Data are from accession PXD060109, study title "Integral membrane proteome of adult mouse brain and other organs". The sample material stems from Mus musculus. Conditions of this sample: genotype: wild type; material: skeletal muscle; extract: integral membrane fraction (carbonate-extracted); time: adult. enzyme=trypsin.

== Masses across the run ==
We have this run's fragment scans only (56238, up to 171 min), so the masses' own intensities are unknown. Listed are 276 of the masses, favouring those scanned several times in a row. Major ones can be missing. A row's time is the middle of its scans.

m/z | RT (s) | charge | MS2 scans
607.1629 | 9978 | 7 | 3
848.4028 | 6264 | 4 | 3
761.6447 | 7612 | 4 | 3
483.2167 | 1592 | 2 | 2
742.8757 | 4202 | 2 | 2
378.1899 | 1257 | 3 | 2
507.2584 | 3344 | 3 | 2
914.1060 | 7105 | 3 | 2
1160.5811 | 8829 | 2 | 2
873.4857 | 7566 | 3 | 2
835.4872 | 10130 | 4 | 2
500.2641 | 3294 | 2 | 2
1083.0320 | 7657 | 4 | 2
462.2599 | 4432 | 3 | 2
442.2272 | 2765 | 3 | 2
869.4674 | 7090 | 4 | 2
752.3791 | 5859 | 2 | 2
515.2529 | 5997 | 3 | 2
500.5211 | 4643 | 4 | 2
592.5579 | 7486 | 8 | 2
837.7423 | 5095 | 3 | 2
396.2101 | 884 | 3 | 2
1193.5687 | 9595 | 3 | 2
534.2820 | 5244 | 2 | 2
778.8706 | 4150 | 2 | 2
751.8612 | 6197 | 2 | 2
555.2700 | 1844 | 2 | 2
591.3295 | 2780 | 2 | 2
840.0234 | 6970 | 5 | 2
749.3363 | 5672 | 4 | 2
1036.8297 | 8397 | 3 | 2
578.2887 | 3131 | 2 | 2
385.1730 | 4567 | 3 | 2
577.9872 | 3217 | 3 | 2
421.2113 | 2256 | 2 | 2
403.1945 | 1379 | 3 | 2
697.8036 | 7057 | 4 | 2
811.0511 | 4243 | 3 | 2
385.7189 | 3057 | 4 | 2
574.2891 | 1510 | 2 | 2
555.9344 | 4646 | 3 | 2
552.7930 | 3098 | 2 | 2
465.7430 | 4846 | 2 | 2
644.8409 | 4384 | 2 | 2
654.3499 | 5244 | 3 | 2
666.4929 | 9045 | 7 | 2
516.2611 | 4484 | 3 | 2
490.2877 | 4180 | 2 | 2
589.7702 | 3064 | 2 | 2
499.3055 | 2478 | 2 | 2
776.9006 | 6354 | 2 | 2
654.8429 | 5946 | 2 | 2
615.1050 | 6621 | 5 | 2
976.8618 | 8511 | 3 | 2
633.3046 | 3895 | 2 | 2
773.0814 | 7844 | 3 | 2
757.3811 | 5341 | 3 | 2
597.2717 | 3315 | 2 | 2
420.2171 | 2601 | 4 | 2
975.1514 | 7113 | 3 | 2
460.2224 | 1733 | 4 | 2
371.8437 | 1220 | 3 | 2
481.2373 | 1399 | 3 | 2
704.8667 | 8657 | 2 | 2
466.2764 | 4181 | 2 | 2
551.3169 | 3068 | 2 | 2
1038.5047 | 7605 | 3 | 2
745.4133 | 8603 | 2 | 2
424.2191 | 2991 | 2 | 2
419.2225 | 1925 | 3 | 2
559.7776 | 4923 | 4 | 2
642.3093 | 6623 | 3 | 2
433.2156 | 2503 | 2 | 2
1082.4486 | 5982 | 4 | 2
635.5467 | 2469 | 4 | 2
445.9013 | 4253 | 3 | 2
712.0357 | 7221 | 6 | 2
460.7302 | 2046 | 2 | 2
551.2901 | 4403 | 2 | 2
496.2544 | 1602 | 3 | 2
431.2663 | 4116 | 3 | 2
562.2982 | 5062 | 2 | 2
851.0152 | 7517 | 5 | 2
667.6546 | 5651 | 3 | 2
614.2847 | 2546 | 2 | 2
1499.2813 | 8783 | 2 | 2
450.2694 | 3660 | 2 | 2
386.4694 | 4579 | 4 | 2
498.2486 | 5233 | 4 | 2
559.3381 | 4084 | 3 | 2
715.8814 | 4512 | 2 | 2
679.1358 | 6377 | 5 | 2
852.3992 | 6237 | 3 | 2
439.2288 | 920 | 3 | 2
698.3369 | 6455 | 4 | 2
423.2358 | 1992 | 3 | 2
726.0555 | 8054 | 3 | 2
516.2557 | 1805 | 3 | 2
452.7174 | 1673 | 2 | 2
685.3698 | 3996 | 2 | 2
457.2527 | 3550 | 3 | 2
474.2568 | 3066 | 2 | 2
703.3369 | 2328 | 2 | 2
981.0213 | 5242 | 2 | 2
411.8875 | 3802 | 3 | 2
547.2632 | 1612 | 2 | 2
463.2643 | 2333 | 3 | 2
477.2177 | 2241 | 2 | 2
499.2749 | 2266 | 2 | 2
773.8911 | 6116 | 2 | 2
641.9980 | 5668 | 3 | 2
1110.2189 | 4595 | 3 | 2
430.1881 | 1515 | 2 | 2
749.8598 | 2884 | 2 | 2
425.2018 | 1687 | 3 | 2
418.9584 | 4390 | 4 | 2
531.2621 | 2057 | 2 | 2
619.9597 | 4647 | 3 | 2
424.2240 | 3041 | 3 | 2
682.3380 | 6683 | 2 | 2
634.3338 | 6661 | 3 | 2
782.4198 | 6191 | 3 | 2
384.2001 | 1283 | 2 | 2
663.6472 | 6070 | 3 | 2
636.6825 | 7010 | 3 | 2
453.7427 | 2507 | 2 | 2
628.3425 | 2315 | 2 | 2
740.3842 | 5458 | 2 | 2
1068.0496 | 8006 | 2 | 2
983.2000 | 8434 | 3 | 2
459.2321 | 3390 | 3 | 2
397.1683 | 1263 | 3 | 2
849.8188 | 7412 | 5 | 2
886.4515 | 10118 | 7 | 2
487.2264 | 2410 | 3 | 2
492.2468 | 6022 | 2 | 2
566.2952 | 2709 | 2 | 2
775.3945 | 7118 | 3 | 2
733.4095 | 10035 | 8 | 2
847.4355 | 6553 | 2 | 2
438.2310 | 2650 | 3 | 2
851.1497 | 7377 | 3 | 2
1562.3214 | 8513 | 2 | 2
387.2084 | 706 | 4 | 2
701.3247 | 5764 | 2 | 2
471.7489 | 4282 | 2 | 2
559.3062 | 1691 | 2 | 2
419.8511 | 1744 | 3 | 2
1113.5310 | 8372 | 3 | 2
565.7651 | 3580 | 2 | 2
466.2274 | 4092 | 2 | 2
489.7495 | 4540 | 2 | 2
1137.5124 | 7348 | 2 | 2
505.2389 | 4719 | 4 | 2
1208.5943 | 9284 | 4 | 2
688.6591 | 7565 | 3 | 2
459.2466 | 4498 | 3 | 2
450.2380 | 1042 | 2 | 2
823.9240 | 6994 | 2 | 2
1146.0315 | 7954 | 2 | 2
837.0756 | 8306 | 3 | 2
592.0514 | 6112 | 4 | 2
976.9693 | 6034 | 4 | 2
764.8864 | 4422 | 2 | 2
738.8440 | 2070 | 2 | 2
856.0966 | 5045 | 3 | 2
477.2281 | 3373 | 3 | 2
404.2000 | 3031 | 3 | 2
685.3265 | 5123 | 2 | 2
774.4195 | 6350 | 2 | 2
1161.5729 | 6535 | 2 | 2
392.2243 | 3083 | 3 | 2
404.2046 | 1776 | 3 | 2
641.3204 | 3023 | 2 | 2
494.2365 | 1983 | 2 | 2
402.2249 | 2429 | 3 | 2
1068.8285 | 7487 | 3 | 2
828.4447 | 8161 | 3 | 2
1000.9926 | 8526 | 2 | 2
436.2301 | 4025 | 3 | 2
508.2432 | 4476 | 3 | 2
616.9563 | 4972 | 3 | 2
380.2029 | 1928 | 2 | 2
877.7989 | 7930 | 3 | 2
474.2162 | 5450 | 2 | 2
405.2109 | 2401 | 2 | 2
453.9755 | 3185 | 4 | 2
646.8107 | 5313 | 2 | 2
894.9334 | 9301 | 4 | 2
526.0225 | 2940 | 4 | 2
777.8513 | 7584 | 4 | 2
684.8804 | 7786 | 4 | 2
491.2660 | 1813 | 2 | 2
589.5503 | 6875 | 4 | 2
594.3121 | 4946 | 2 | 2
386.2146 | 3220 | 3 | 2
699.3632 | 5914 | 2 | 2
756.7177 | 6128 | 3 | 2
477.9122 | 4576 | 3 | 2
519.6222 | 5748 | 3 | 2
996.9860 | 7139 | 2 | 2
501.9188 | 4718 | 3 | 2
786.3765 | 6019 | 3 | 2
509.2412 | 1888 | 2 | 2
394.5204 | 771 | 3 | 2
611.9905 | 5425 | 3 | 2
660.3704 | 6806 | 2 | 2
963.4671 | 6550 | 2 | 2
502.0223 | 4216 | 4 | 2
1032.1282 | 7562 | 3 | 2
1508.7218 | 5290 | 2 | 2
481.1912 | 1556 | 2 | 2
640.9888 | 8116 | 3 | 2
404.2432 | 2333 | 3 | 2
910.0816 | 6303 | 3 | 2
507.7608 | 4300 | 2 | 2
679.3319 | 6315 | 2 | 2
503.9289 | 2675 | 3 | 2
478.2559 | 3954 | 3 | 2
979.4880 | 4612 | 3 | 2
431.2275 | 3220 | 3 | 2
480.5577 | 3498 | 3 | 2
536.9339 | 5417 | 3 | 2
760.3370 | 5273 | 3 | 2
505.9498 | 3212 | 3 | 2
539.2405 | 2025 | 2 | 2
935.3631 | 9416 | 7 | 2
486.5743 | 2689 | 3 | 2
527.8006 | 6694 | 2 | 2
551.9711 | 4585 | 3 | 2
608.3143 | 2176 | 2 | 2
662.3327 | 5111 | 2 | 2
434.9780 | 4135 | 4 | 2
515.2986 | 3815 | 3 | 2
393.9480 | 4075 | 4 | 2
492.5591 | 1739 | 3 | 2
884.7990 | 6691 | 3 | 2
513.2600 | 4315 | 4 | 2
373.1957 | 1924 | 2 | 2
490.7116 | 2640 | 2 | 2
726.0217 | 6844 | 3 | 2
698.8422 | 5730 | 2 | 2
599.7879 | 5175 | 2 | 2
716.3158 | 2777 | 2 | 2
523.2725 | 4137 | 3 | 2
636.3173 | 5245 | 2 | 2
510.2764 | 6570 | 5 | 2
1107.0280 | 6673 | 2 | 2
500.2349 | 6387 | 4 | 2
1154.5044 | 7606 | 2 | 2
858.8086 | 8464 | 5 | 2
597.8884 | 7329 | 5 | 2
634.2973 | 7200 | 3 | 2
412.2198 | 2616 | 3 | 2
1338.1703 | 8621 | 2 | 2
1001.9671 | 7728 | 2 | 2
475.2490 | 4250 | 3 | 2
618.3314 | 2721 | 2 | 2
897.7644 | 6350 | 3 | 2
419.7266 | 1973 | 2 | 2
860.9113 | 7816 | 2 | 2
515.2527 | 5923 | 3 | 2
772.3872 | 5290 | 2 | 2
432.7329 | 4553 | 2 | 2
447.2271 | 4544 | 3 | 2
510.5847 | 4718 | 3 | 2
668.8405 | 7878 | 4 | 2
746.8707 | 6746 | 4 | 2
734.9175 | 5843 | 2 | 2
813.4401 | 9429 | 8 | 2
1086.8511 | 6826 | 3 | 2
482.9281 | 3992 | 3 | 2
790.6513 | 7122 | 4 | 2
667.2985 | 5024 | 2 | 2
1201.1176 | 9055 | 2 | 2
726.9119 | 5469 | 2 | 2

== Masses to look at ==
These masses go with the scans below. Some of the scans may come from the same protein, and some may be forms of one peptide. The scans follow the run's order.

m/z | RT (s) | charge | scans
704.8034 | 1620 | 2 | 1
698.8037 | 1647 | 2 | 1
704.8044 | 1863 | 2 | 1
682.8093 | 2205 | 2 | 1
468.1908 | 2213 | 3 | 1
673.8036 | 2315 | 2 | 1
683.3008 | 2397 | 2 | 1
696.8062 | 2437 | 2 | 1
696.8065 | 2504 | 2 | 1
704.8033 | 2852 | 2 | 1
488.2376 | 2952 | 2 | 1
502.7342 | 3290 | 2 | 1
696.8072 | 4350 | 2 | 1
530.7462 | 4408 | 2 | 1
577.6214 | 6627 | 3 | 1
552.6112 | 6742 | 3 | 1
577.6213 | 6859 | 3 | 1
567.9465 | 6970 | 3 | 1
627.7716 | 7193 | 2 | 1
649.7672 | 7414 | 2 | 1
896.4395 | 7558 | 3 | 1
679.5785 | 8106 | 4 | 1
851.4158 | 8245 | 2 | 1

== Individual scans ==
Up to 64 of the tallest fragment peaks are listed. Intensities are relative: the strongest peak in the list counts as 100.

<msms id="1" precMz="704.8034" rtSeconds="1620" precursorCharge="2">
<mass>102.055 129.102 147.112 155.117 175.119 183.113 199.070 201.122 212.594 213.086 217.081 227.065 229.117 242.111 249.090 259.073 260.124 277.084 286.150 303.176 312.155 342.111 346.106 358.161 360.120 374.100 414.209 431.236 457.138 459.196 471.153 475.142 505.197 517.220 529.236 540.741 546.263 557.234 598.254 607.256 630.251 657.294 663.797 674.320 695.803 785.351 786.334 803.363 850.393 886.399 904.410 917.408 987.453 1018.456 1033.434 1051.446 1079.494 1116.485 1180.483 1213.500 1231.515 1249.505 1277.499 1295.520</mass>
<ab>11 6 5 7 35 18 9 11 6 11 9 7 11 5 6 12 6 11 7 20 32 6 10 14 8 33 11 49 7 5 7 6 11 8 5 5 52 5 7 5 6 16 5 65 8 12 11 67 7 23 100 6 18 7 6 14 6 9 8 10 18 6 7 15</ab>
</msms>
Ion assignments: y1 +R at 175.119, y2 +Q at 303.176, y3 +Q at 431.236, y4 +D at 546.263, y5 +Q at 674.320, y6 +E at 803.363, y7 +T at 904.410, y8 +M[Oxidation] at 1051.446, y9 +E at 1180.483, b2 +[Formyl]-LS at 229.117, b3 +E at 358.161, b4 +M[Oxidation] at 505.197, y2-NH3 at 286.150, y3-NH3 at 414.209, y4-NH3 at 529.236, y5-NH3 at 657.294, y6-H2O at 785.351, y6-NH3 at 786.334, y7-H2O at 886.399, y8-CH4SO at 987.453, y8-H2O at 1033.434, y8-H2O²⁺ at 517.220, y9-CH4SO at 1116.485, y10-H2O at 1249.505, a2 at 201.122, precursor-H2O²⁺ at 695.803, int(SE-H2O) at 199.070, int(SE) at 217.081, int(M[Oxidation]T) at 249.090, int(EM[Oxidation]-H2O) at 259.073, int(EM[Oxidation]) at 277.084, imm(E) at 102.055
Top candidate: [Formyl]-LSEM[Oxidation]TEQDQQR
Match confidence: 70%
Runners-up: LS[Formyl]EM[Oxidation]TEQDQQR (20%)
Positional isomers that this scan does not fully resolve.
Source protein: Creatine kinase S-type, mitochondrial (Ckmt2, Q6P8J7)

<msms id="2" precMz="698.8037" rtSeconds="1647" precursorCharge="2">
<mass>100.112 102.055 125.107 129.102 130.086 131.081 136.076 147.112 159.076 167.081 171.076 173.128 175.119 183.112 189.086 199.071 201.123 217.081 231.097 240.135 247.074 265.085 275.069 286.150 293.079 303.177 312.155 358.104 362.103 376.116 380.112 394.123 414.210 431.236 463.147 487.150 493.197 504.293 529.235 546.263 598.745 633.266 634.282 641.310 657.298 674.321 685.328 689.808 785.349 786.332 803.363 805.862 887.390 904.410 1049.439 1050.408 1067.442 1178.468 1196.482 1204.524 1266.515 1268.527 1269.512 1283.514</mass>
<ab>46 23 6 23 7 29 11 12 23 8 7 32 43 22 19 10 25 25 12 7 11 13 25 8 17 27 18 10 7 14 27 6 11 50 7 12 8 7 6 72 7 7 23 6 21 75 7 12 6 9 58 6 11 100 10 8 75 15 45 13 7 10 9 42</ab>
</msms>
Ion assignments: y1 +R at 175.119, y2 +Q at 303.177, y3 +Q at 431.236, y4 +D at 546.263, y5 +Q at 674.321, y6 +E at 803.363, y7 +T at 904.410, y8 +M[Dioxidation] at 1067.442, y9 +E at 1196.482, y9²⁺ at 598.745, y10 +S at 1283.514, b2 +LS at 201.123, b4 +EM[Dioxidation] at 493.197, y2-NH3 at 286.150, y3-NH3 at 414.210, y4-NH3 at 529.235, y5-NH3 at 657.298, y6-H2O at 785.349, y6-NH3 at 786.332, y7-NH3 at 887.390, y8-H2O at 1049.439, y8-NH3 at 1050.408, y9-H2O at 1178.468, b2-H2O at 183.112, b3-H2O at 312.155, a2 at 173.128, int(SE-CO) at 189.086, int(SE-H2O) at 199.071, int(SE) at 217.081, int(TE) at 231.097, int(M[Dioxidation]T-H2O) at 247.074, int(M[Dioxidation]T) at 265.085, int(EM[Dioxidation]-H2O) at 275.069, int(EM[Dioxidation]) at 293.079, int(SEM[Dioxidation]-H2O) at 362.103, int(SEM[Dioxidation]) at 380.112, imm(E) at 102.055
Top candidate: LSEM[Dioxidation]TEQDQQR
Match confidence: 90%
Runners-up: n/a
Source protein: Creatine kinase S-type, mitochondrial (Ckmt2, Q6P8J7)

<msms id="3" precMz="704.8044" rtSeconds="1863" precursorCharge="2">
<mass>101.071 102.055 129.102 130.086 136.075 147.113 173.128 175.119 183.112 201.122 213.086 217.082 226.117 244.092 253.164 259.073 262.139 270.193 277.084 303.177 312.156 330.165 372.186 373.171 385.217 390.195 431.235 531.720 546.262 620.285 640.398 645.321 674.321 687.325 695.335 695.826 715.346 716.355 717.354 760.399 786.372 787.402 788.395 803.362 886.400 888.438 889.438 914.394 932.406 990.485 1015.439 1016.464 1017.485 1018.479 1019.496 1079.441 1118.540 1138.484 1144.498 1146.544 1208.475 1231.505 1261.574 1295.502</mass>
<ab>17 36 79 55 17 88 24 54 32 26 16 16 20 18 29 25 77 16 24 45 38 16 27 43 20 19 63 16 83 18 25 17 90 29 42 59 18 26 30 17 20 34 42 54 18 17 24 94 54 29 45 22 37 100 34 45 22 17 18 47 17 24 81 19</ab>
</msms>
Compared with scan 2, the neutral mass is about 12.00 Da heavier. Shared peaks include that scan's b2, y1, y2, y3, y4, y5 and y6. Shifted by that mass: scan 2's y8 to 1079.441, y9 to 1208.475, y10 to 1295.502.
Ion assignments: y1 +R at 175.119, y2 +Q at 303.177, y3 +Q at 431.235, y4 +D at 546.262, y5 +Q at 674.321, y6 +E at 803.362, y7 +T[Formyl] at 932.406, y8 +M[Oxidation] at 1079.441, y9 +E at 1208.475, y10 +S at 1295.502, b2 +LS at 201.122, b3 +E at 330.165, y7-H2O at 914.394, y8-CH4SO at 1015.439, b2-H2O at 183.112, b3-H2O at 312.156, a2 at 173.128, imm(Q) at 101.071, imm(E) at 102.055
Top candidate: LSEM[Oxidation]T[Formyl]EQDQQR
Match confidence: 90%
Runners-up: n/a
Source protein: Creatine kinase S-type, mitochondrial (Ckmt2, Q6P8J7)

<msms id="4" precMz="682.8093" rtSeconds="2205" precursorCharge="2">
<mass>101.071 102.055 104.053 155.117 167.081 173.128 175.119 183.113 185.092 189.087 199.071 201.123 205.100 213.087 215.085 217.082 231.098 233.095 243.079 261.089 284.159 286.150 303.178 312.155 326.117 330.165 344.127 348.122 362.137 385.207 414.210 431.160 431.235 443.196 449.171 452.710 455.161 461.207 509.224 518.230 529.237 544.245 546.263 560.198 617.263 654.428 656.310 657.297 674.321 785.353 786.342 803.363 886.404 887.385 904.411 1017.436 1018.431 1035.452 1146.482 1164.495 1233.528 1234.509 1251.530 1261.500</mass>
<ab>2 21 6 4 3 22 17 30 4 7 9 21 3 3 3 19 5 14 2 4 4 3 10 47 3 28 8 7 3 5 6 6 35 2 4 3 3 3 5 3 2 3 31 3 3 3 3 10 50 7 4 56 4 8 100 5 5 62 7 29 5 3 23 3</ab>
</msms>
Against scan 2, the neutral mass is about 31.99 Da lighter. The peaks in common include scan 2's b2, y1, y2, y3, y4, y5, y6 and y7. Shifted by that mass: scan 2's b4 to 461.207, y8 to 1035.452, y9 to 1164.495, y10 to 1251.530.
Ion assignments: y1 +R at 175.119, y2 +Q at 303.178, y3 +Q at 431.235, y4 +D at 546.263, y5 +Q at 674.321, y6 +E at 803.363, y7 +T at 904.411, y7²⁺ at 452.710, y8 +M at 1035.452, y8²⁺ at 518.230, y9 +E at 1164.495, y10 +S at 1251.530, b2 +LS at 201.123, b3 +E at 330.165, b4 +M at 461.207, y2-NH3 at 286.150, y3-NH3 at 414.210, y4-NH3 at 529.237, y5-H2O at 656.310, y5-NH3 at 657.297, y6-H2O at 785.353, y6-NH3 at 786.342, y7-H2O at 886.404, y7-NH3 at 887.385, y8-H2O at 1017.436, y8-NH3 at 1018.431, y8-H2O²⁺ at 509.224, y9-H2O at 1146.482, y10-NH3 at 1234.509, y10-H2O²⁺ at 617.263, b2-H2O at 183.113, b3-H2O at 312.155, b4-H2O at 443.196, b5-H2O at 544.245, a2 at 173.128, int(SE-CO) at 189.087, int(SE-H2O) at 199.071, int(MT-CO) at 205.100, int(TE-H2O) at 213.087, int(MT-H2O) at 215.085, int(SE) at 217.082, int(TE) at 231.098, int(MT) at 233.095, int(EM-H2O) at 243.079, int(EM) at 261.089, int(EMT-H2O) at 344.127, int(SEM) at 348.122, int(EMT) at 362.137, int(SEMT) at 449.171, imm(Q) at 101.071, imm(E) at 102.055, imm(M) at 104.053
Top candidate: LSEMTEQDQQR
Match confidence: 99%
Runners-up: n/a
Source protein: Creatine kinase S-type, mitochondrial (Ckmt2, Q6P8J7)

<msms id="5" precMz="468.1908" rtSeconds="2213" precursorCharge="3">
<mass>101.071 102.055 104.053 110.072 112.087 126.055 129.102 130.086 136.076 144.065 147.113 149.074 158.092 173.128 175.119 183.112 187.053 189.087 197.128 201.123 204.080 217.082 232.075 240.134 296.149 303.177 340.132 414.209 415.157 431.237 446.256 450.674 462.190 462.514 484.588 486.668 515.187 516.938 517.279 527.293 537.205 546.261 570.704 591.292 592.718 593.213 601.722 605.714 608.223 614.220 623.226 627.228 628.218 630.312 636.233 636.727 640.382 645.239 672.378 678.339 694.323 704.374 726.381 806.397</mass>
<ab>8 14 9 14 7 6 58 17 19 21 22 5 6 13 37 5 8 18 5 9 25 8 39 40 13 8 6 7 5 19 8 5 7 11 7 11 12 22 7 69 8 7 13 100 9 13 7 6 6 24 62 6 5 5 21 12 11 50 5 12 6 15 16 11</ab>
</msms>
Relative to scan 4, this peptide measures about 37.95 Da heavier. Recurring here: that scan's b2, y1, y2, y3 and y4. Shifted by that mass, divided by the ion's charge: that scan's y8²⁺ to 537.205.
Ion assignments: y1 +R at 175.119, y2 +Q at 303.177, y3 +Q at 431.237, y4 +D at 546.261, y8²⁺ at 537.205, y9²⁺ +E at 601.722, y10²⁺ +S at 645.239, b2 +LS at 201.123, y1-NH3 at 158.092, y3-NH3 at 414.209, y9-H2O²⁺ at 592.718, y9-NH3²⁺ at 593.213, y10-H2O²⁺ at 636.233, y10-NH3²⁺ at 636.727, b2-H2O at 183.112, a2 at 173.128, precursor-H2O³⁺ at 462.190, precursor-NH3³⁺ at 462.514, imm(Q) at 101.071, imm(E) at 102.055, imm(M) at 104.053, imm(R-NH3) at 112.087
Top candidate: LSEMTEQDQQR and a calcium ion in place of two protons (+37.947 Da), position not fixed by the fragments
Match confidence: 90%
Runners-up: n/a
Source protein: Creatine kinase S-type, mitochondrial (Ckmt2, Q6P8J7)

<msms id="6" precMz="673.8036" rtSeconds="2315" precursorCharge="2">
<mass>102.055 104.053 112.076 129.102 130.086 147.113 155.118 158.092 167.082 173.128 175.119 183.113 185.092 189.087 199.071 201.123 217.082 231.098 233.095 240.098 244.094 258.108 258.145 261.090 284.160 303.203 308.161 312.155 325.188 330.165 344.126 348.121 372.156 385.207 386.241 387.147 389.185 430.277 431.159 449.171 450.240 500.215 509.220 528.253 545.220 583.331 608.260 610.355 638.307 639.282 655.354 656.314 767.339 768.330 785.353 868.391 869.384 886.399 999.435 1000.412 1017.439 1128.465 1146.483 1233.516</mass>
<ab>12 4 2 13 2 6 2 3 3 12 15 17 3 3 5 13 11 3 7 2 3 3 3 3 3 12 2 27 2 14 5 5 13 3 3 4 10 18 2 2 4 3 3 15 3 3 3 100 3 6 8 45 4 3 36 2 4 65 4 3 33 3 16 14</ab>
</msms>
Against scan 4, this peptide measures about 18.01 Da lighter. The peaks in common include scan 4's b2, b3 and y1. Moved by the same mass: that scan's y4 to 528.253, y5 to 656.314, y6 to 785.353, y7 to 886.399, y8 to 1017.439.
Ion assignments: y1 +R at 175.119, y4 +D[Dehydrated]QQ at 528.253, y5 +Q at 656.314, y6 +E at 785.353, y7 +T at 886.399, y8 +M at 1017.439, y8²⁺ at 509.220, y9 +E at 1146.483, y10 +S at 1233.516, b2 +LS at 201.123, b3 +E at 330.165, y1-NH3 at 158.092, y5-NH3 at 639.282, y6-H2O at 767.339, y6-NH3 at 768.330, y7-H2O at 868.391, y8-H2O at 999.435, y8-NH3 at 1000.412, y8-H2O²⁺ at 500.215, y9-H2O at 1128.465, y10-H2O²⁺ at 608.260, b2-H2O at 183.113, b3-H2O at 312.155, a2 at 173.128, int(SE-CO) at 189.087, int(SE-H2O) at 199.071, int(SE) at 217.082, int(TE) at 231.098, int(MT) at 233.095, int(EQ-H2O) at 240.098, int(EQ) at 258.108, int(EM) at 261.090, int(SEM) at 348.121, int(SEMT) at 449.171, imm(E) at 102.055, imm(M) at 104.053
Top candidate: LSEMTEQD[Dehydrated]QQR
Match confidence: 85%
Runners-up: n/a
Source protein: Creatine kinase S-type, mitochondrial (Ckmt2, Q6P8J7)

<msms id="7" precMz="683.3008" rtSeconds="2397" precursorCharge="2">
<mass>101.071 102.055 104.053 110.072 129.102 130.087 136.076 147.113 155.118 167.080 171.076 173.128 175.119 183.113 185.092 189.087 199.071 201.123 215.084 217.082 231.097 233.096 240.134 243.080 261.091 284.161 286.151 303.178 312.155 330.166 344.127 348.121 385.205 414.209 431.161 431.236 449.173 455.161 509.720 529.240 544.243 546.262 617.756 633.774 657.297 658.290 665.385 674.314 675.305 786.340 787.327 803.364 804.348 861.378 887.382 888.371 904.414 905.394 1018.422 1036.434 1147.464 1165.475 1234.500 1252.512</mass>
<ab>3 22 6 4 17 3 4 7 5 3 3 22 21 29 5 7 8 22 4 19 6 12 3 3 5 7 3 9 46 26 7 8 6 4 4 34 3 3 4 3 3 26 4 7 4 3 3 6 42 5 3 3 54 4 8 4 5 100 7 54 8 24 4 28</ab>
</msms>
Compared with scan 4, the neutral mass is about 0.98 Da heavier. Shared peaks include scan 4's b2, b3, y1, y2, y3 and y4. Shifted by that mass: scan 4's y5 to 675.305, y6 to 804.348, y7 to 905.394, y8 to 1036.434, y9 to 1165.475.
Ion assignments: y1 +R at 175.119, y2 +Q at 303.178, y3 +Q at 431.236, y4 +D at 546.262, y5 +Q[Deamidated] at 675.305, y6 +E at 804.348, y7 +T at 905.394, y8 +M at 1036.434, y9 +E at 1165.475, y10 +S at 1252.512, b2 +LS at 201.123, b3 +E at 330.166, y2-NH3 at 286.151, y3-NH3 at 414.209, y4-NH3 at 529.240, y5-H2O at 657.297, y6-H2O at 786.340, y6-NH3 at 787.327, y7-H2O at 887.382, y7-NH3 at 888.371, y8-H2O at 1018.422, y8-H2O²⁺ at 509.720, y9-H2O at 1147.464, y10-H2O at 1234.500, y10-H2O²⁺ at 617.756, b2-H2O at 183.113, b3-H2O at 312.155, b5-H2O at 544.243, a2 at 173.128, int(SE-CO) at 189.087, int(SE-H2O) at 199.071, int(MT-H2O) at 215.084, int(SE) at 217.082, int(TE) at 231.097, int(MT) at 233.096, int(EM-H2O) at 243.080, int(EM) at 261.091, int(SEM) at 348.121, imm(Q) at 101.071, imm(E) at 102.055, imm(M) at 104.053
Top candidate: LSEMTEQ[Deamidated]DQQR
Match confidence: 99%
Runners-up: n/a
Source protein: Creatine kinase S-type, mitochondrial (Ckmt2, Q6P8J7)

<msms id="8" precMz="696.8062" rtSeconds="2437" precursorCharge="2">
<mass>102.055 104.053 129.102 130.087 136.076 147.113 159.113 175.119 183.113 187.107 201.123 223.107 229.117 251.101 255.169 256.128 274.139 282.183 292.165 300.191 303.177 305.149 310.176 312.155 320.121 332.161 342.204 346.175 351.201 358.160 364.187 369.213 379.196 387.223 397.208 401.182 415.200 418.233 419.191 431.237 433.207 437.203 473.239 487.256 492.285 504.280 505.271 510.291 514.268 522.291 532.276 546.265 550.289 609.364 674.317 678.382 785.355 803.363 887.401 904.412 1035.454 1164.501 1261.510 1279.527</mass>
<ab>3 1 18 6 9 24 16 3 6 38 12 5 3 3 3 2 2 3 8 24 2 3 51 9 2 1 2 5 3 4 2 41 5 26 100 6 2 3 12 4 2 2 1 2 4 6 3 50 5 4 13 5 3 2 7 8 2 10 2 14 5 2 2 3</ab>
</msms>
Ion assignments: y1 +R at 175.119, y2 +Q at 303.177, y3 +Q at 431.237, y4 +D at 546.265, y5 +Q at 674.317, y6 +E at 803.363, y7 +T at 904.412, y8 +M at 1035.454, y9 +E at 1164.501, y10 +S[Formyl] at 1279.527, b2 +LS[Formyl] at 229.117, b3 +E at 358.160, y6-H2O at 785.355, y7-NH3 at 887.401, y10-H2O at 1261.510, a2 at 201.123, imm(E) at 102.055, imm(M) at 104.053
Top candidate: LS[Formyl]EMTEQDQQR
Match confidence: 25%
Runners-up: [Formyl]-LSEMTEQDQQR (10%)
Positional isomers that this scan does not fully resolve.
Source protein: Creatine kinase S-type, mitochondrial (Ckmt2, Q6P8J7), if the peptide is right

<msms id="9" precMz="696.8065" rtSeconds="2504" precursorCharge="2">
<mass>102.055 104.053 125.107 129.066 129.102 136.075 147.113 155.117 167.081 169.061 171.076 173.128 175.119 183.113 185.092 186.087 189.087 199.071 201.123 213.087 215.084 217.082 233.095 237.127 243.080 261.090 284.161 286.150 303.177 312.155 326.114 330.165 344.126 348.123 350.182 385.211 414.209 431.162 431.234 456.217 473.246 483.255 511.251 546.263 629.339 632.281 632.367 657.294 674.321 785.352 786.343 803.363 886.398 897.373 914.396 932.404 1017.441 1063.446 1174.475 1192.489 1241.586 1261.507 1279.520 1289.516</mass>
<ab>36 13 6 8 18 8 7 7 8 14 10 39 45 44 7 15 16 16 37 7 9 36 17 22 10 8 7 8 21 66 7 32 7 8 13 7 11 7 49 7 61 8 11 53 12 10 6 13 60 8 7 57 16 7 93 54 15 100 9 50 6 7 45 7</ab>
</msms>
Compared with scan 3, this peptide measures about 16.00 Da lighter. Recurring here: scan 3's b3, y1, y2, y3, y4, y5, y6 and y7. Shifted by that mass: that scan's y8 to 1063.446, y9 to 1192.489, y10 to 1279.520.
Ion assignments: y1 +R at 175.119, y2 +Q at 303.177, y3 +Q at 431.234, y4 +D at 546.263, y5 +Q at 674.321, y6 +E at 803.363, y7 +T[Formyl] at 932.404, y8 +M at 1063.446, y9 +E at 1192.489, y10 +S at 1279.520, b2 +LS at 201.123, b3 +E at 330.165, y2-NH3 at 286.150, y3-NH3 at 414.209, y5-NH3 at 657.294, y6-H2O at 785.352, y6-NH3 at 786.343, y7-H2O at 914.396, y9-H2O at 1174.475, y10-H2O at 1261.507, b2-H2O at 183.113, b3-H2O at 312.155, a2 at 173.128, int(SE-CO) at 189.087, int(SE-H2O) at 199.071, int(SE) at 217.082, int(EM-CO) at 233.095, int(EM-H2O) at 243.080, int(EM) at 261.090, int(SEM) at 348.123, imm(E) at 102.055, imm(M) at 104.053
Top candidate: LSEMT[Formyl]EQDQQR
Match confidence: 90%
Runners-up: n/a
Source protein: Creatine kinase S-type, mitochondrial (Ckmt2, Q6P8J7)

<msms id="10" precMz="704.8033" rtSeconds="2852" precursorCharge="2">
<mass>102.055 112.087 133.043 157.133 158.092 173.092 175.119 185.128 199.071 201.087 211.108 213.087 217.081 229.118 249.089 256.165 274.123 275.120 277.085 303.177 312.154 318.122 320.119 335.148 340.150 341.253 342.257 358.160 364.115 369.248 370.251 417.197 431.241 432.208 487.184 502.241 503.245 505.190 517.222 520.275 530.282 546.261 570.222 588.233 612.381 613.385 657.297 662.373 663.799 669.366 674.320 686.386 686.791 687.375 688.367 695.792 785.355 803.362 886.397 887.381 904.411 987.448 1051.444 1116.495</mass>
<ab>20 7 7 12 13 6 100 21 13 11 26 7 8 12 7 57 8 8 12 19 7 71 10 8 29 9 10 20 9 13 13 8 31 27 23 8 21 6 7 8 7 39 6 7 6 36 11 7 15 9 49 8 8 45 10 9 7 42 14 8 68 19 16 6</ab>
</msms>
Same precursor as scan 3, but 16 min later. A modification may sit on another residue here, which would move the fragments between the two sites. Recurring here: scan 3's y1, y2, y4, y5 and y6.
Ion assignments: y1 +R at 175.119, y2 +Q at 303.177, y4 +DQ at 546.261, y5 +Q at 674.320, y6 +E at 803.362, y7 +T at 904.411, y8 +M[Oxidation] at 1051.444, b2 +[Formyl]-LS at 229.118, b3 +E at 358.160, b4 +M[Oxidation] at 505.190, y1-NH3 at 158.092, y5-NH3 at 657.297, y6-H2O at 785.355, y7-H2O at 886.397, y7-NH3 at 887.381, y8-CH4SO at 987.448, y8-H2O²⁺ at 517.222, y9-CH4SO at 1116.495, b2-H2O at 211.108, b3-H2O at 340.150, b4-H2O at 487.184, b5-H2O at 588.233, precursor-H2O²⁺ at 695.792, int(SE-H2O) at 199.071, int(SE) at 217.081, int(M[Oxidation]T) at 249.089, int(EM[Oxidation]) at 277.085, int(SEM[Oxidation]) at 364.115, imm(E) at 102.055, imm(R-NH3) at 112.087
Top candidate: [Formyl]-LSEM[Oxidation]TEQDQQR
Match confidence: 80%
Runners-up: LS[Formyl]EM[Oxidation]TEQDQQR (5%)
Positional isomers that this scan does not fully resolve.
Source protein: Creatine kinase S-type, mitochondrial (Ckmt2, Q6P8J7)

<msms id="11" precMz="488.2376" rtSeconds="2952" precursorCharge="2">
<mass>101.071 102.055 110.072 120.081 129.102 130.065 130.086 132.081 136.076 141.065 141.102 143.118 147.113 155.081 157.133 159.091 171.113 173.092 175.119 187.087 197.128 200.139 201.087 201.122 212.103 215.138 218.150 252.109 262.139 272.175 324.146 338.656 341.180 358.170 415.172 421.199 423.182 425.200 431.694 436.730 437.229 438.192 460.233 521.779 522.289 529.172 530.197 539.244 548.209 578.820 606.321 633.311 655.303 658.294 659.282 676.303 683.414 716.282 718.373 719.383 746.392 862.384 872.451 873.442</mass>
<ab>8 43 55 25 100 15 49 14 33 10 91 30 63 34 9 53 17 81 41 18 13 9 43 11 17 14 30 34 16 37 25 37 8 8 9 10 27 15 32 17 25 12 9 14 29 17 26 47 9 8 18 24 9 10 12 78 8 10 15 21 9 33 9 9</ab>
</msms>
Ion assignments: y1 +K at 147.113, y2 +D at 262.139, y3 +Y at 425.200, y4 +N at 539.244, y5 +H at 676.303, y5²⁺ at 338.656, y6 +W at 862.384, y6²⁺ at 431.694, b3 +IWH at 437.229, y1-H2O at 129.102, y1-NH3 at 130.086, y5-H2O at 658.294, y5-NH3 at 659.282, y6-NH3²⁺ at 423.182, a2 at 272.175, int(HNY) at 415.172, int(HNYD) at 530.197, imm(H) at 110.072, imm(Y) at 136.076, imm(W) at 159.091
Top candidate: IWHNYDK
Match confidence: 99%
Runners-up: n/a
Source protein: Creatine kinase S-type, mitochondrial (Ckmt2, Q6P8J7)

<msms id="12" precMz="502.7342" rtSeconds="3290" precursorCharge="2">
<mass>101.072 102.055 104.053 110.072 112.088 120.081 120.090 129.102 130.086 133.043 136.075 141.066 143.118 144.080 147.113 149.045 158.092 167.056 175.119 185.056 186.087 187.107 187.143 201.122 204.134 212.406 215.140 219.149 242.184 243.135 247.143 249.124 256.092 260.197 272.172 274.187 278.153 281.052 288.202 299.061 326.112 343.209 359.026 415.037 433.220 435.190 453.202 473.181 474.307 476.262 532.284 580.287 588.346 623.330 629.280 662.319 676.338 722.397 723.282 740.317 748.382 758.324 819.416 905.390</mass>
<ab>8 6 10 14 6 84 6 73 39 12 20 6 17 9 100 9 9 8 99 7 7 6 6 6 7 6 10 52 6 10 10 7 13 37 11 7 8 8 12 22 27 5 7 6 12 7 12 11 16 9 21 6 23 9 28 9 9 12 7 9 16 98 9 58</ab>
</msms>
Ion assignments: y1 +R at 175.119, y2 +C[Trioxidation] at 326.112, y3 +F at 473.181, y4 +R at 629.280, y5 +E at 758.324, y6 +F at 905.390, y6²⁺ at 453.202, b2 +VF at 247.143, b4 +ER at 532.284, y1-NH3 at 158.092, y5-H2O at 740.317, a2 at 219.149, int(FER) at 433.220, int(FERF) at 580.287, imm(E) at 102.055, imm(R-NH3) at 112.088, imm(F) at 120.081
Top candidate: VFERFC[Trioxidation]R
Match confidence: 90%
Runners-up: n/a
Source protein: Creatine kinase S-type, mitochondrial (Ckmt2, Q6P8J7) (or a close relative)

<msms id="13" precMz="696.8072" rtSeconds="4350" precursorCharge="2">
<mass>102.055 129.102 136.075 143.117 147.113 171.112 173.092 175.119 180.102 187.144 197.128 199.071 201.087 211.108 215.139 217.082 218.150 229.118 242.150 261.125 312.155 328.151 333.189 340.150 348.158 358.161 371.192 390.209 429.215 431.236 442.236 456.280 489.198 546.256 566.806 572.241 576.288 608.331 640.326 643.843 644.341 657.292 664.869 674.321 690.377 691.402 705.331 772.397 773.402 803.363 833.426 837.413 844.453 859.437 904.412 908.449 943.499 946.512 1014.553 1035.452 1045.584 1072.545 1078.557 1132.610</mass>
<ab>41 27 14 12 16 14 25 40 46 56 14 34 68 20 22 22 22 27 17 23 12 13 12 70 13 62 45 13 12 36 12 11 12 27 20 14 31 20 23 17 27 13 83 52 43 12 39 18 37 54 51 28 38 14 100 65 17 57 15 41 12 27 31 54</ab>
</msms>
Same precursor as scan 9, but 31 min later. A modification may sit on another residue here, which would move the fragments between the two sites. Recurring here: scan 9's y1, y3, y5 and y6.
Ion assignments: y1 +R at 175.119, y3 +QQ at 431.236, y5 +QD at 674.321, y6 +E at 803.363, y7 +T at 904.412, y8 +M at 1035.452, b2 +[Formyl]-LS at 229.118, b3 +E at 358.161, b4 +M at 489.198, y5-NH3 at 657.292, b2-H2O at 211.108, b3-H2O at 340.150, b5-H2O at 572.241, imm(E) at 102.055
Top candidate: [Formyl]-LSEMTEQDQQR
Match confidence: 85%
Runners-up: n/a
Source protein: Creatine kinase S-type, mitochondrial (Ckmt2, Q6P8J7)

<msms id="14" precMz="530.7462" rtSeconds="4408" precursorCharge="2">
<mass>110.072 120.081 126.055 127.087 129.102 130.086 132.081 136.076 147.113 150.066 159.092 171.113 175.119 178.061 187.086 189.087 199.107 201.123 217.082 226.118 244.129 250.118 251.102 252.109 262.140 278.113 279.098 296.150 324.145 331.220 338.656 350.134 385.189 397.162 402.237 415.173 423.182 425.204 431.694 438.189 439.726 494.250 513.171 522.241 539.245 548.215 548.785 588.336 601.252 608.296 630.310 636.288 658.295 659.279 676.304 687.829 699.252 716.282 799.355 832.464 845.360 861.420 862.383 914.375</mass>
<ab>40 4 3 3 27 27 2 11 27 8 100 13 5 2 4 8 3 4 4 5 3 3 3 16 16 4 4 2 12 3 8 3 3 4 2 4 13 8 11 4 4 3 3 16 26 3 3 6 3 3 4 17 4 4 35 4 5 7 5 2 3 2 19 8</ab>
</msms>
Against scan 11, the neutral mass is about 85.02 Da heavier. The peaks in common include that scan's y1, y2, y3, y4, y5, y5²⁺, y6 and y6²⁺. Shifted by that mass: scan 11's b3 to 522.241 (b4 here).
Ion assignments: y1 +K at 147.113, y2 +D at 262.140, y3 +Y at 425.204, y4 +N at 539.245, y5 +H at 676.304, y5²⁺ at 338.656, y6 +W at 862.383, y6²⁺ at 431.694, b2 +[Formyl]-GI at 199.107, b3 +W at 385.189, b4 +H at 522.241, b5 +N at 636.288, b6 +Y at 799.355, b7 +D at 914.375, y1-H2O at 129.102, y1-NH3 at 130.086, y2-H2O at 244.129, y5-H2O at 658.295, y5-NH3 at 659.279, y6-NH3 at 845.360, y6-NH3²⁺ at 423.182, a2 at 171.113, a4 at 494.250, a5 at 608.296, int(NY-CO) at 250.118, int(YD-CO) at 251.102, int(HN) at 252.109, int(NY) at 278.113, int(YD) at 279.098, int(WH-CO) at 296.150, int(WH) at 324.145, int(HNY) at 415.173, int(WHN) at 438.189, int(WHNY) at 601.252, imm(H) at 110.072, imm(Y) at 136.076, imm(W) at 159.092
Top candidate: [Formyl]-GIWHNYDK
Match confidence: 85%
Runners-up: n/a
Source protein: Creatine kinase S-type, mitochondrial (Ckmt2, Q6P8J7)

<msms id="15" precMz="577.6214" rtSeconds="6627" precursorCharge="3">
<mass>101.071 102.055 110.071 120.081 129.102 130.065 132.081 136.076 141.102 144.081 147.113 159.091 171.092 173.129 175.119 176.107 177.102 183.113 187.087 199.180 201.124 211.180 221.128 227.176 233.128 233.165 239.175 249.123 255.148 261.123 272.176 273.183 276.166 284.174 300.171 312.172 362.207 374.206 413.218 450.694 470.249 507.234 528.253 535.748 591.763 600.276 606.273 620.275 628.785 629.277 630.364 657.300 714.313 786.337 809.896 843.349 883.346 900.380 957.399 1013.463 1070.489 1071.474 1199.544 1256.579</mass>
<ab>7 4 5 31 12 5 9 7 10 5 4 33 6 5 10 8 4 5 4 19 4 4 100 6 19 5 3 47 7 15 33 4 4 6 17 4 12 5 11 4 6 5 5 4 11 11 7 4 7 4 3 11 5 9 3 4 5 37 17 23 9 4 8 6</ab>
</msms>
Ion assignments: none
Top candidate: no reliable match

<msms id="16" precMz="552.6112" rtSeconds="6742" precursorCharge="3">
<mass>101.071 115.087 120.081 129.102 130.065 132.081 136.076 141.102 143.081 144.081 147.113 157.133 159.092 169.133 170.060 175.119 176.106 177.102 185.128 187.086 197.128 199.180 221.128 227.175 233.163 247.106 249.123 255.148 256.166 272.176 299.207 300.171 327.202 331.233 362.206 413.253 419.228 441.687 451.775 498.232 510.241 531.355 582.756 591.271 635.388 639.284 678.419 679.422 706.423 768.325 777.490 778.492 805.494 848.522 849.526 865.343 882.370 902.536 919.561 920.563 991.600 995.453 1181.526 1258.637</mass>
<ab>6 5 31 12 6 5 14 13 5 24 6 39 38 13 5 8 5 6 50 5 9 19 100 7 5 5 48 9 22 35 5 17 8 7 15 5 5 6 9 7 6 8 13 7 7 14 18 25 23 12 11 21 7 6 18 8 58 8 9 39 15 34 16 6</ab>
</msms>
Ion assignments: y1 +R at 175.119, y4 +D[Dehydrated]HT at 510.241, y5 +E at 639.284, y6 +E at 768.325, y7 +N at 882.370, y7²⁺ at 441.687, y8 +I at 995.453, y8²⁺ at 498.232, y9 +W at 1181.526, y9²⁺ at 591.271, b2 +TF at 249.123, b3 +L at 362.206, y7-NH3 at 865.343, y9-NH3²⁺ at 582.756, a2 at 221.128, int(LI-CO) at 199.180, int(LI) at 227.175, int(IW-CO) at 272.176, int(IW) at 300.171, int(LIW) at 413.253, imm(F) at 120.081, imm(W) at 159.092
Top candidate: TFLIWINEED[Dehydrated]HTR
Match confidence: 60%
Runners-up: TFLIWINEEDHT[Dehydrated]R (25%)
Positional isomers that this scan does not fully resolve.
Source protein: Creatine kinase S-type, mitochondrial (Ckmt2, Q6P8J7)

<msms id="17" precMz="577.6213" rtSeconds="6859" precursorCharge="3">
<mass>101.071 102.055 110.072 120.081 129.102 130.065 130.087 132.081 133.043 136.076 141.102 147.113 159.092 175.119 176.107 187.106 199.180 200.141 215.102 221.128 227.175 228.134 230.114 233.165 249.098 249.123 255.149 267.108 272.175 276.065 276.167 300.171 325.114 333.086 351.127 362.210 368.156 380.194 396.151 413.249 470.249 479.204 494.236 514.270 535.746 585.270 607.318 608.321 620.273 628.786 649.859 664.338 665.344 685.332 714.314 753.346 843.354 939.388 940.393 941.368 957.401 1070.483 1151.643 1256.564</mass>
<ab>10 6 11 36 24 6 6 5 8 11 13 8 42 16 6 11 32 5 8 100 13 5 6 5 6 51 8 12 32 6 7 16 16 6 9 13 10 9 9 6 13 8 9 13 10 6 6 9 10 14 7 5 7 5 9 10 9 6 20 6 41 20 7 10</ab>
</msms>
Ion assignments: y1 +R at 175.119, y2 +T at 276.167, y3 +H[Carbamidomethyl] at 470.249, y4 +D at 585.270, y5 +E at 714.314, y6 +E at 843.354, y7 +N at 957.401, y7²⁺ at 479.204, y8 +I at 1070.483, y8²⁺ at 535.746, y9 +W at 1256.564, y9²⁺ at 628.786, y10²⁺ +I at 685.332, b2 +TF at 249.123, b3 +L at 362.210, y7-H2O at 939.388, y9-NH3²⁺ at 620.273, a2 at 221.128, int(LI-CO) at 199.180, int(IN-CO) at 200.141, int(LI) at 227.175, int(IN) at 228.134, int(IW-CO) at 272.175, int(IW) at 300.171, imm(E) at 102.055, imm(H) at 110.072, imm(F) at 120.081, imm(W) at 159.092
Top candidate: TFLIWINEEDH[Carbamidomethyl]TR
Match confidence: 90%
Runners-up: n/a
Source protein: Creatine kinase S-type, mitochondrial (Ckmt2, Q6P8J7)

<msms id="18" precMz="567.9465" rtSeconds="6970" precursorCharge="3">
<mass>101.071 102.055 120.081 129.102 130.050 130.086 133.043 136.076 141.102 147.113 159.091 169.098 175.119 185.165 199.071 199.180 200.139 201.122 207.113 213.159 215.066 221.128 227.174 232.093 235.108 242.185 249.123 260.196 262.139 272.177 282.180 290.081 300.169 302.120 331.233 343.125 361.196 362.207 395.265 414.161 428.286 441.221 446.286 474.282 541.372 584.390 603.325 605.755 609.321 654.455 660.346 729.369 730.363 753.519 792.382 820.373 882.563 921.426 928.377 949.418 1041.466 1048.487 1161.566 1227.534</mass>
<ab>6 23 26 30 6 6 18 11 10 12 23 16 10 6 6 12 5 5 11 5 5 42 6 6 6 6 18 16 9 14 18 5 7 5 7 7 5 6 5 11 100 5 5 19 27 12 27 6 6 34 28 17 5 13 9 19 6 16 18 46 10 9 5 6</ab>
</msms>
Against scan 17, the neutral mass is about 29.02 Da lighter. Shared peaks include that scan's b2, b3 and y1. Shifted by that mass: scan 17's y3 to 441.221, y7 to 928.377, y8 to 1041.466, y9 to 1227.534.
Ion assignments: y1 +R at 175.119, y3 +HT[Formyl] at 441.221, y7 at 928.377, y8 +I at 1041.466, y9 +W at 1227.534, b2 +TF at 249.123, b3 +L at 362.207, y9-NH3²⁺ at 605.755, y12-NH3²⁺ at 792.382, a2 at 221.128, imm(E) at 102.055, imm(F) at 120.081, imm(W) at 159.091
Top candidate: TFLIWINEEDHT[Formyl]R
Match confidence: 75%
Runners-up: n/a
Source protein: Creatine kinase S-type, mitochondrial (Ckmt2, Q6P8J7), if the peptide is right

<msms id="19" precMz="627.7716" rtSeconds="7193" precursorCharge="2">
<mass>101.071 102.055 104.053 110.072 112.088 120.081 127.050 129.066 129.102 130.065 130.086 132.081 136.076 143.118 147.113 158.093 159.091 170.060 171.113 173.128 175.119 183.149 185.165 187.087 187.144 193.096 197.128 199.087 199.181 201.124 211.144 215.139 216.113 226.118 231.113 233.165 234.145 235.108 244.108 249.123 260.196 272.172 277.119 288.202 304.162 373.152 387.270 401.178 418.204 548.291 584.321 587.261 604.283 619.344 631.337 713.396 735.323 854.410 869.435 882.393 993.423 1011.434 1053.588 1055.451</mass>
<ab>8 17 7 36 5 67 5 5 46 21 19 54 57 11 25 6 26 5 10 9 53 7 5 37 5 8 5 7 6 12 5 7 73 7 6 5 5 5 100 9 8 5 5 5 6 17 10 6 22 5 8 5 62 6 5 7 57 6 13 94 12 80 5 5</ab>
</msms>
Ion assignments: y1 +R at 175.119, y2 +E at 304.162, y3 +N at 418.204, y4 +W at 604.283, y5 +M at 735.323, y6 +F at 882.393, y7 +E at 1011.434, b2 +GW at 244.108, b3 +E at 373.152, y1-NH3 at 158.093, y3-NH3 at 401.178, y4-NH3 at 587.261, y7-H2O at 993.423, a2 at 216.113, int(EF-CO) at 249.123, int(EF) at 277.119, imm(E) at 102.055, imm(M) at 104.053, imm(R-NH3) at 112.088, imm(F) at 120.081, imm(W) at 159.091
Top candidate: GWEFMWNER
Match confidence: 99%
Runners-up: n/a
Source protein: Creatine kinase S-type, mitochondrial (Ckmt2, Q6P8J7) (or a close relative)

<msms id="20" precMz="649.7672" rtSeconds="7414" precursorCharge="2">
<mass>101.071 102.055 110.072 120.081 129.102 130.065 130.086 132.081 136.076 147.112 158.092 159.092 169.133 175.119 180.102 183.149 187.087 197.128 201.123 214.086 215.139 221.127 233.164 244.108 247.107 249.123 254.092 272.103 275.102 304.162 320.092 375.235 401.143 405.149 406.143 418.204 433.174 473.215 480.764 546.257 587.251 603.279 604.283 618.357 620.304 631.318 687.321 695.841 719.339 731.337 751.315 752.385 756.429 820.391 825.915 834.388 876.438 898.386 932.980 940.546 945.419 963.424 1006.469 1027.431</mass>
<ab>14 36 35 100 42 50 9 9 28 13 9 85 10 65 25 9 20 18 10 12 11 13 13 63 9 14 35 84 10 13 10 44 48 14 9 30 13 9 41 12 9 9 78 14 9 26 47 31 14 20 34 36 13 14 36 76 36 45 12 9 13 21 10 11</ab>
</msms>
Compared with scan 19, this peptide measures about 43.99 Da heavier. Shared peaks include scan 19's y1, y2, y3 and y4.
Ion assignments: y1 +R at 175.119, y2 +E at 304.162, y3 +N at 418.204, y4 +W at 604.283, y5 +M[Oxidation] at 751.315, y6 +F at 898.386, y7 +E at 1027.431, b2 +[Formyl]-GW at 272.103, b3 +E at 401.143, y1-NH3 at 158.092, y4-NH3 at 587.251, y5-CH4SO at 687.321, y6-CH4SO at 834.388, b2-H2O at 254.092, a2 at 244.108, imm(E) at 102.055, imm(F) at 120.081, imm(W) at 159.092
Top candidate: [Formyl]-GWEFM[Oxidation]WNER
Match confidence: 90%
Runners-up: n/a
Source protein: Creatine kinase S-type, mitochondrial (Ckmt2, Q6P8J7) (or a close relative)

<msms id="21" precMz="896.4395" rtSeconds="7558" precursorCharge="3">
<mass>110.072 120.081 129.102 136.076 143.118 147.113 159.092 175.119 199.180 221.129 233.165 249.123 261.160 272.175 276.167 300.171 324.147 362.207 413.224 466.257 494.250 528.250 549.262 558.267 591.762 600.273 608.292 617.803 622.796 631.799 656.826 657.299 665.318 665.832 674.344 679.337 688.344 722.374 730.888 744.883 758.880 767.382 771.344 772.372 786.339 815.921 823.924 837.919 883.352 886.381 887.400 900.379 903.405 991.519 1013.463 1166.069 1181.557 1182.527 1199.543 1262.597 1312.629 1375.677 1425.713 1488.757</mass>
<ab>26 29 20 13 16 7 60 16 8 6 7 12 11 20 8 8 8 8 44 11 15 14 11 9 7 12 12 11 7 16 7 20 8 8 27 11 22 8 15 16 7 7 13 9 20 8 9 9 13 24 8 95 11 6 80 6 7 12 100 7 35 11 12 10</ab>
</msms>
Ion assignments: y1 +R at 175.119, y2 +T at 276.167, y3 +H at 413.224, y4 +D at 528.250, y5 +E at 657.299, y6 +E at 786.339, y7 +N at 900.379, y8 +I at 1013.463, y9 +W at 1199.543, y9²⁺ at 600.273, y10 +I at 1312.629, y11 +L at 1425.713, y18²⁺ at 1166.069, b4 at 494.250, b5 +N at 608.292, b7 +YD at 886.381, b9²⁺ +KT at 558.267, b10 +F at 1262.597, b10²⁺ at 631.799, b11 +L at 1375.677, b11²⁺ at 688.344, b12 +I at 1488.757, b12²⁺ at 744.883, b13²⁺ +W at 837.919, y7-NH3 at 883.352, y9-NH3 at 1182.527, y9-NH3²⁺ at 591.762, b9-H2O²⁺ at 549.262, b10-H2O²⁺ at 622.796, b11-H2O²⁺ at 679.337, a2 at 143.118, a4 at 466.257, int(TF-CO) at 221.129, int(FL-CO) at 233.165, int(TF) at 249.123, int(FL) at 261.160, int(IW-CO) at 272.175, int(IW) at 300.171, int(WH) at 324.147, int(TFL) at 362.207, imm(H) at 110.072, imm(F) at 120.081, imm(Y) at 136.076, imm(W) at 159.092
Top candidate: GIWHNYDKTFLIWINEEDHTR
Match confidence: 99%
Runners-up: n/a
Source protein: Creatine kinase S-type, mitochondrial (Ckmt2, Q6P8J7)

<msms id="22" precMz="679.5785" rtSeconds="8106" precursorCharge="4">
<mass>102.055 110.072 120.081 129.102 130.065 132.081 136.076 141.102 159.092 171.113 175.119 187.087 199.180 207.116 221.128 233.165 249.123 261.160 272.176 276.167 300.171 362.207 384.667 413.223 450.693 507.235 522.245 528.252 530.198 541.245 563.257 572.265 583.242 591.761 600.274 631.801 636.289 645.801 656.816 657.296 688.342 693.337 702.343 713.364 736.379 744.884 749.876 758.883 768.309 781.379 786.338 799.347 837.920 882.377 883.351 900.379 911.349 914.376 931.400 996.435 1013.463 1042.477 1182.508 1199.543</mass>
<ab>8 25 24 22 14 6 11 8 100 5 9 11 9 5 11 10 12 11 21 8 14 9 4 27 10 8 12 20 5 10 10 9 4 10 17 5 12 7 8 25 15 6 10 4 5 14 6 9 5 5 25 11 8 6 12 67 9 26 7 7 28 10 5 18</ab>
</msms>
Against scan 21, this peptide measures about 27.99 Da heavier. Recurring here: scan 21's y3, y4, y5, y6, y7, y8, y9 and y9²⁺. Shifted by that mass, divided by the ion's charge: that scan's b4 to 522.245, b5 to 636.289, b7 to 914.376, b9²⁺ to 572.265, b10²⁺ to 645.801.
Ion assignments: y1 +R at 175.119, y2 +T at 276.167, y3 +H at 413.223, y3²⁺ at 207.116, y4 +D at 528.252, y5 +E at 657.296, y6 +E at 786.338, y7 +N at 900.379, y7²⁺ at 450.693, y8 +I at 1013.463, y8²⁺ at 507.235, y9 +W at 1199.543, y9²⁺ at 600.274, y10²⁺ +I at 656.816, y11²⁺ +L at 713.364, b4 at 522.245, b5 +N at 636.289, b6 +Y at 799.347, b7 +D at 914.376, b8 +K at 1042.477, b9²⁺ +T at 572.265, b10²⁺ +F at 645.801, b11²⁺ +L at 702.343, b12²⁺ +I at 758.883, y6-H2O²⁺ at 384.667, y7-H2O at 882.377, y7-NH3 at 883.351, y8-NH3 at 996.435, y9-NH3 at 1182.508, y9-NH3²⁺ at 591.761, b9-H2O²⁺ at 563.257, b11-H2O²⁺ at 693.337, b12-H2O²⁺ at 749.876, a2 at 171.113, int(TF-CO) at 221.128, int(FL-CO) at 233.165, int(TF) at 249.123, int(FL) at 261.160, int(IW-CO) at 272.176, int(IW) at 300.171, int(TFL) at 362.207, int(HNYD) at 530.198, imm(E) at 102.055, imm(H) at 110.072, imm(F) at 120.081, imm(Y) at 136.076, imm(W) at 159.092
Top candidate: [Formyl]-GIWHNYDKTFLIWINEEDHTR
Match confidence: 85%
Runners-up: n/a
Source protein: Creatine kinase S-type, mitochondrial (Ckmt2, Q6P8J7)

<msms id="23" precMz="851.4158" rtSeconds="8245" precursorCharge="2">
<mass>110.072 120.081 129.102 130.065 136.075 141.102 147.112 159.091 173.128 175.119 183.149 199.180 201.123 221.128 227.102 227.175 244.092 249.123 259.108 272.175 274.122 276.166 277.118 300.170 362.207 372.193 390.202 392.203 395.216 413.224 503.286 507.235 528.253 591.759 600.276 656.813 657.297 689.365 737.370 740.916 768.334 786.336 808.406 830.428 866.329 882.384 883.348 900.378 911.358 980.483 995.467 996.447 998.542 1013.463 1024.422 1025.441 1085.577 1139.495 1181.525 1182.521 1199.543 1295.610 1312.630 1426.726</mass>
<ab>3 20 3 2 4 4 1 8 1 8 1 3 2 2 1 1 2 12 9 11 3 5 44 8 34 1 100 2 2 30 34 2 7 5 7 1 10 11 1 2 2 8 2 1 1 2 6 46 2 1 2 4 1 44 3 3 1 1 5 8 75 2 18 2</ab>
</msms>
Against scan 22, the neutral mass is about 1013.47 Da lighter. Recurring here: that scan's y5, y6, y7, y8, y8²⁺, y9, y9²⁺ and y10²⁺.
Ion assignments: y1 +R at 175.119, y2 +T at 276.166, y3 +H at 413.224, y4 +D at 528.253, y5 +E at 657.297, y6 +E at 786.336, y7 +N at 900.378, y8 +I at 1013.463, y8²⁺ at 507.235, y9 +W at 1199.543, y9²⁺ at 600.276, y10 +I at 1312.630, y10²⁺ at 656.813, b2 +[Formyl]-TF at 277.118, b3 +L at 390.202, b4 +I at 503.286, b5 +W at 689.365, y3-H2O at 395.216, y6-H2O at 768.334, y7-NH3 at 883.348, y9-H2O at 1181.525, y9-NH3 at 1182.521, y9-NH3²⁺ at 591.759, y10-NH3 at 1295.610, b2-H2O at 259.108, b3-H2O at 372.193, a2 at 249.123, a3 at 362.207, int(LI-CO) at 199.180, int(LI) at 227.175, int(NE) at 244.092, int(IW-CO) at 272.175, int(IW) at 300.170, imm(H) at 110.072, imm(F) at 120.081, imm(W) at 159.091
Top candidate: [Formyl]-TFLIWINEEDHTR
Match confidence: 90%
Runners-up: n/a
Source protein: Creatine kinase S-type, mitochondrial (Ckmt2, Q6P8J7)

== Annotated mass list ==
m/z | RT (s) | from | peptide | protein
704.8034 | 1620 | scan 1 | [Formyl]-LSEM[Oxidation]TEQDQQR (site uncertain) | Ckmt2
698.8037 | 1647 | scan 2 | LSEM[Dioxidation]TEQDQQR | Ckmt2
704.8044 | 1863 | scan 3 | LSEM[Oxidation]T[Formyl]EQDQQR | Ckmt2
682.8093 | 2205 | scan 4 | LSEMTEQDQQR | Ckmt2
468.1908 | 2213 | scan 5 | LSEMTEQDQQR and a calcium ion in place of two protons (+37.947 Da), position not fixed by the fragments | Ckmt2
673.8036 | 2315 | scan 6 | LSEMTEQD[Dehydrated]QQR | Ckmt2
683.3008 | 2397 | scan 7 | LSEMTEQ[Deamidated]DQQR | Ckmt2
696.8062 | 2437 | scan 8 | LS[Formyl]EMTEQDQQR (only a guess) | Ckmt2, if the peptide is right
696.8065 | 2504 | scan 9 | LSEMT[Formyl]EQDQQR | Ckmt2
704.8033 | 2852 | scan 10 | [Formyl]-LSEM[Oxidation]TEQDQQR (site uncertain) | Ckmt2
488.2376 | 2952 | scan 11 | IWHNYDK | Ckmt2
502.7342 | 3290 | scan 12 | VFERFC[Trioxidation]R | Ckmt2 (or a close relative)
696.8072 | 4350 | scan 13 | [Formyl]-LSEMTEQDQQR | Ckmt2
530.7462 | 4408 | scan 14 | [Formyl]-GIWHNYDK | Ckmt2
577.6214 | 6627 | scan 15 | unknown | -
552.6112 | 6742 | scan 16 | TFLIWINEED[Dehydrated]HTR (site uncertain) | Ckmt2
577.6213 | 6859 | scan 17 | TFLIWINEEDH[Carbamidomethyl]TR | Ckmt2
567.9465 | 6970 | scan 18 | TFLIWINEEDHT[Formyl]R (uncertain) | Ckmt2, if the peptide is right
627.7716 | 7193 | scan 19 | GWEFMWNER | Ckmt2 (or a close relative)
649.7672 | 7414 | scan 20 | [Formyl]-GWEFM[Oxidation]WNER | Ckmt2 (or a close relative)
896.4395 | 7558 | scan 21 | GIWHNYDKTFLIWINEEDHTR | Ckmt2
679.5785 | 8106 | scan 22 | [Formyl]-GIWHNYDKTFLIWINEEDHTR | Ckmt2
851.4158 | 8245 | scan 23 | [Formyl]-TFLIWINEEDHTR | Ckmt2

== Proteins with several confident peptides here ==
- Scans 1, 2, 3, 4, 5, 6, 7, 9, 10, 11, 12, 13, 14, 16, 17, 19, 20, 21, 22 and 23: 7 peptides of Creatine kinase S-type, mitochondrial (Ckmt2, Q6P8J7). These scans cover residues 210-220, 250-270, 283-289 and 302-310 of its 419 residues. 2 of the peptides could also come from a close relative. Scans 8 and 18 may belong here too.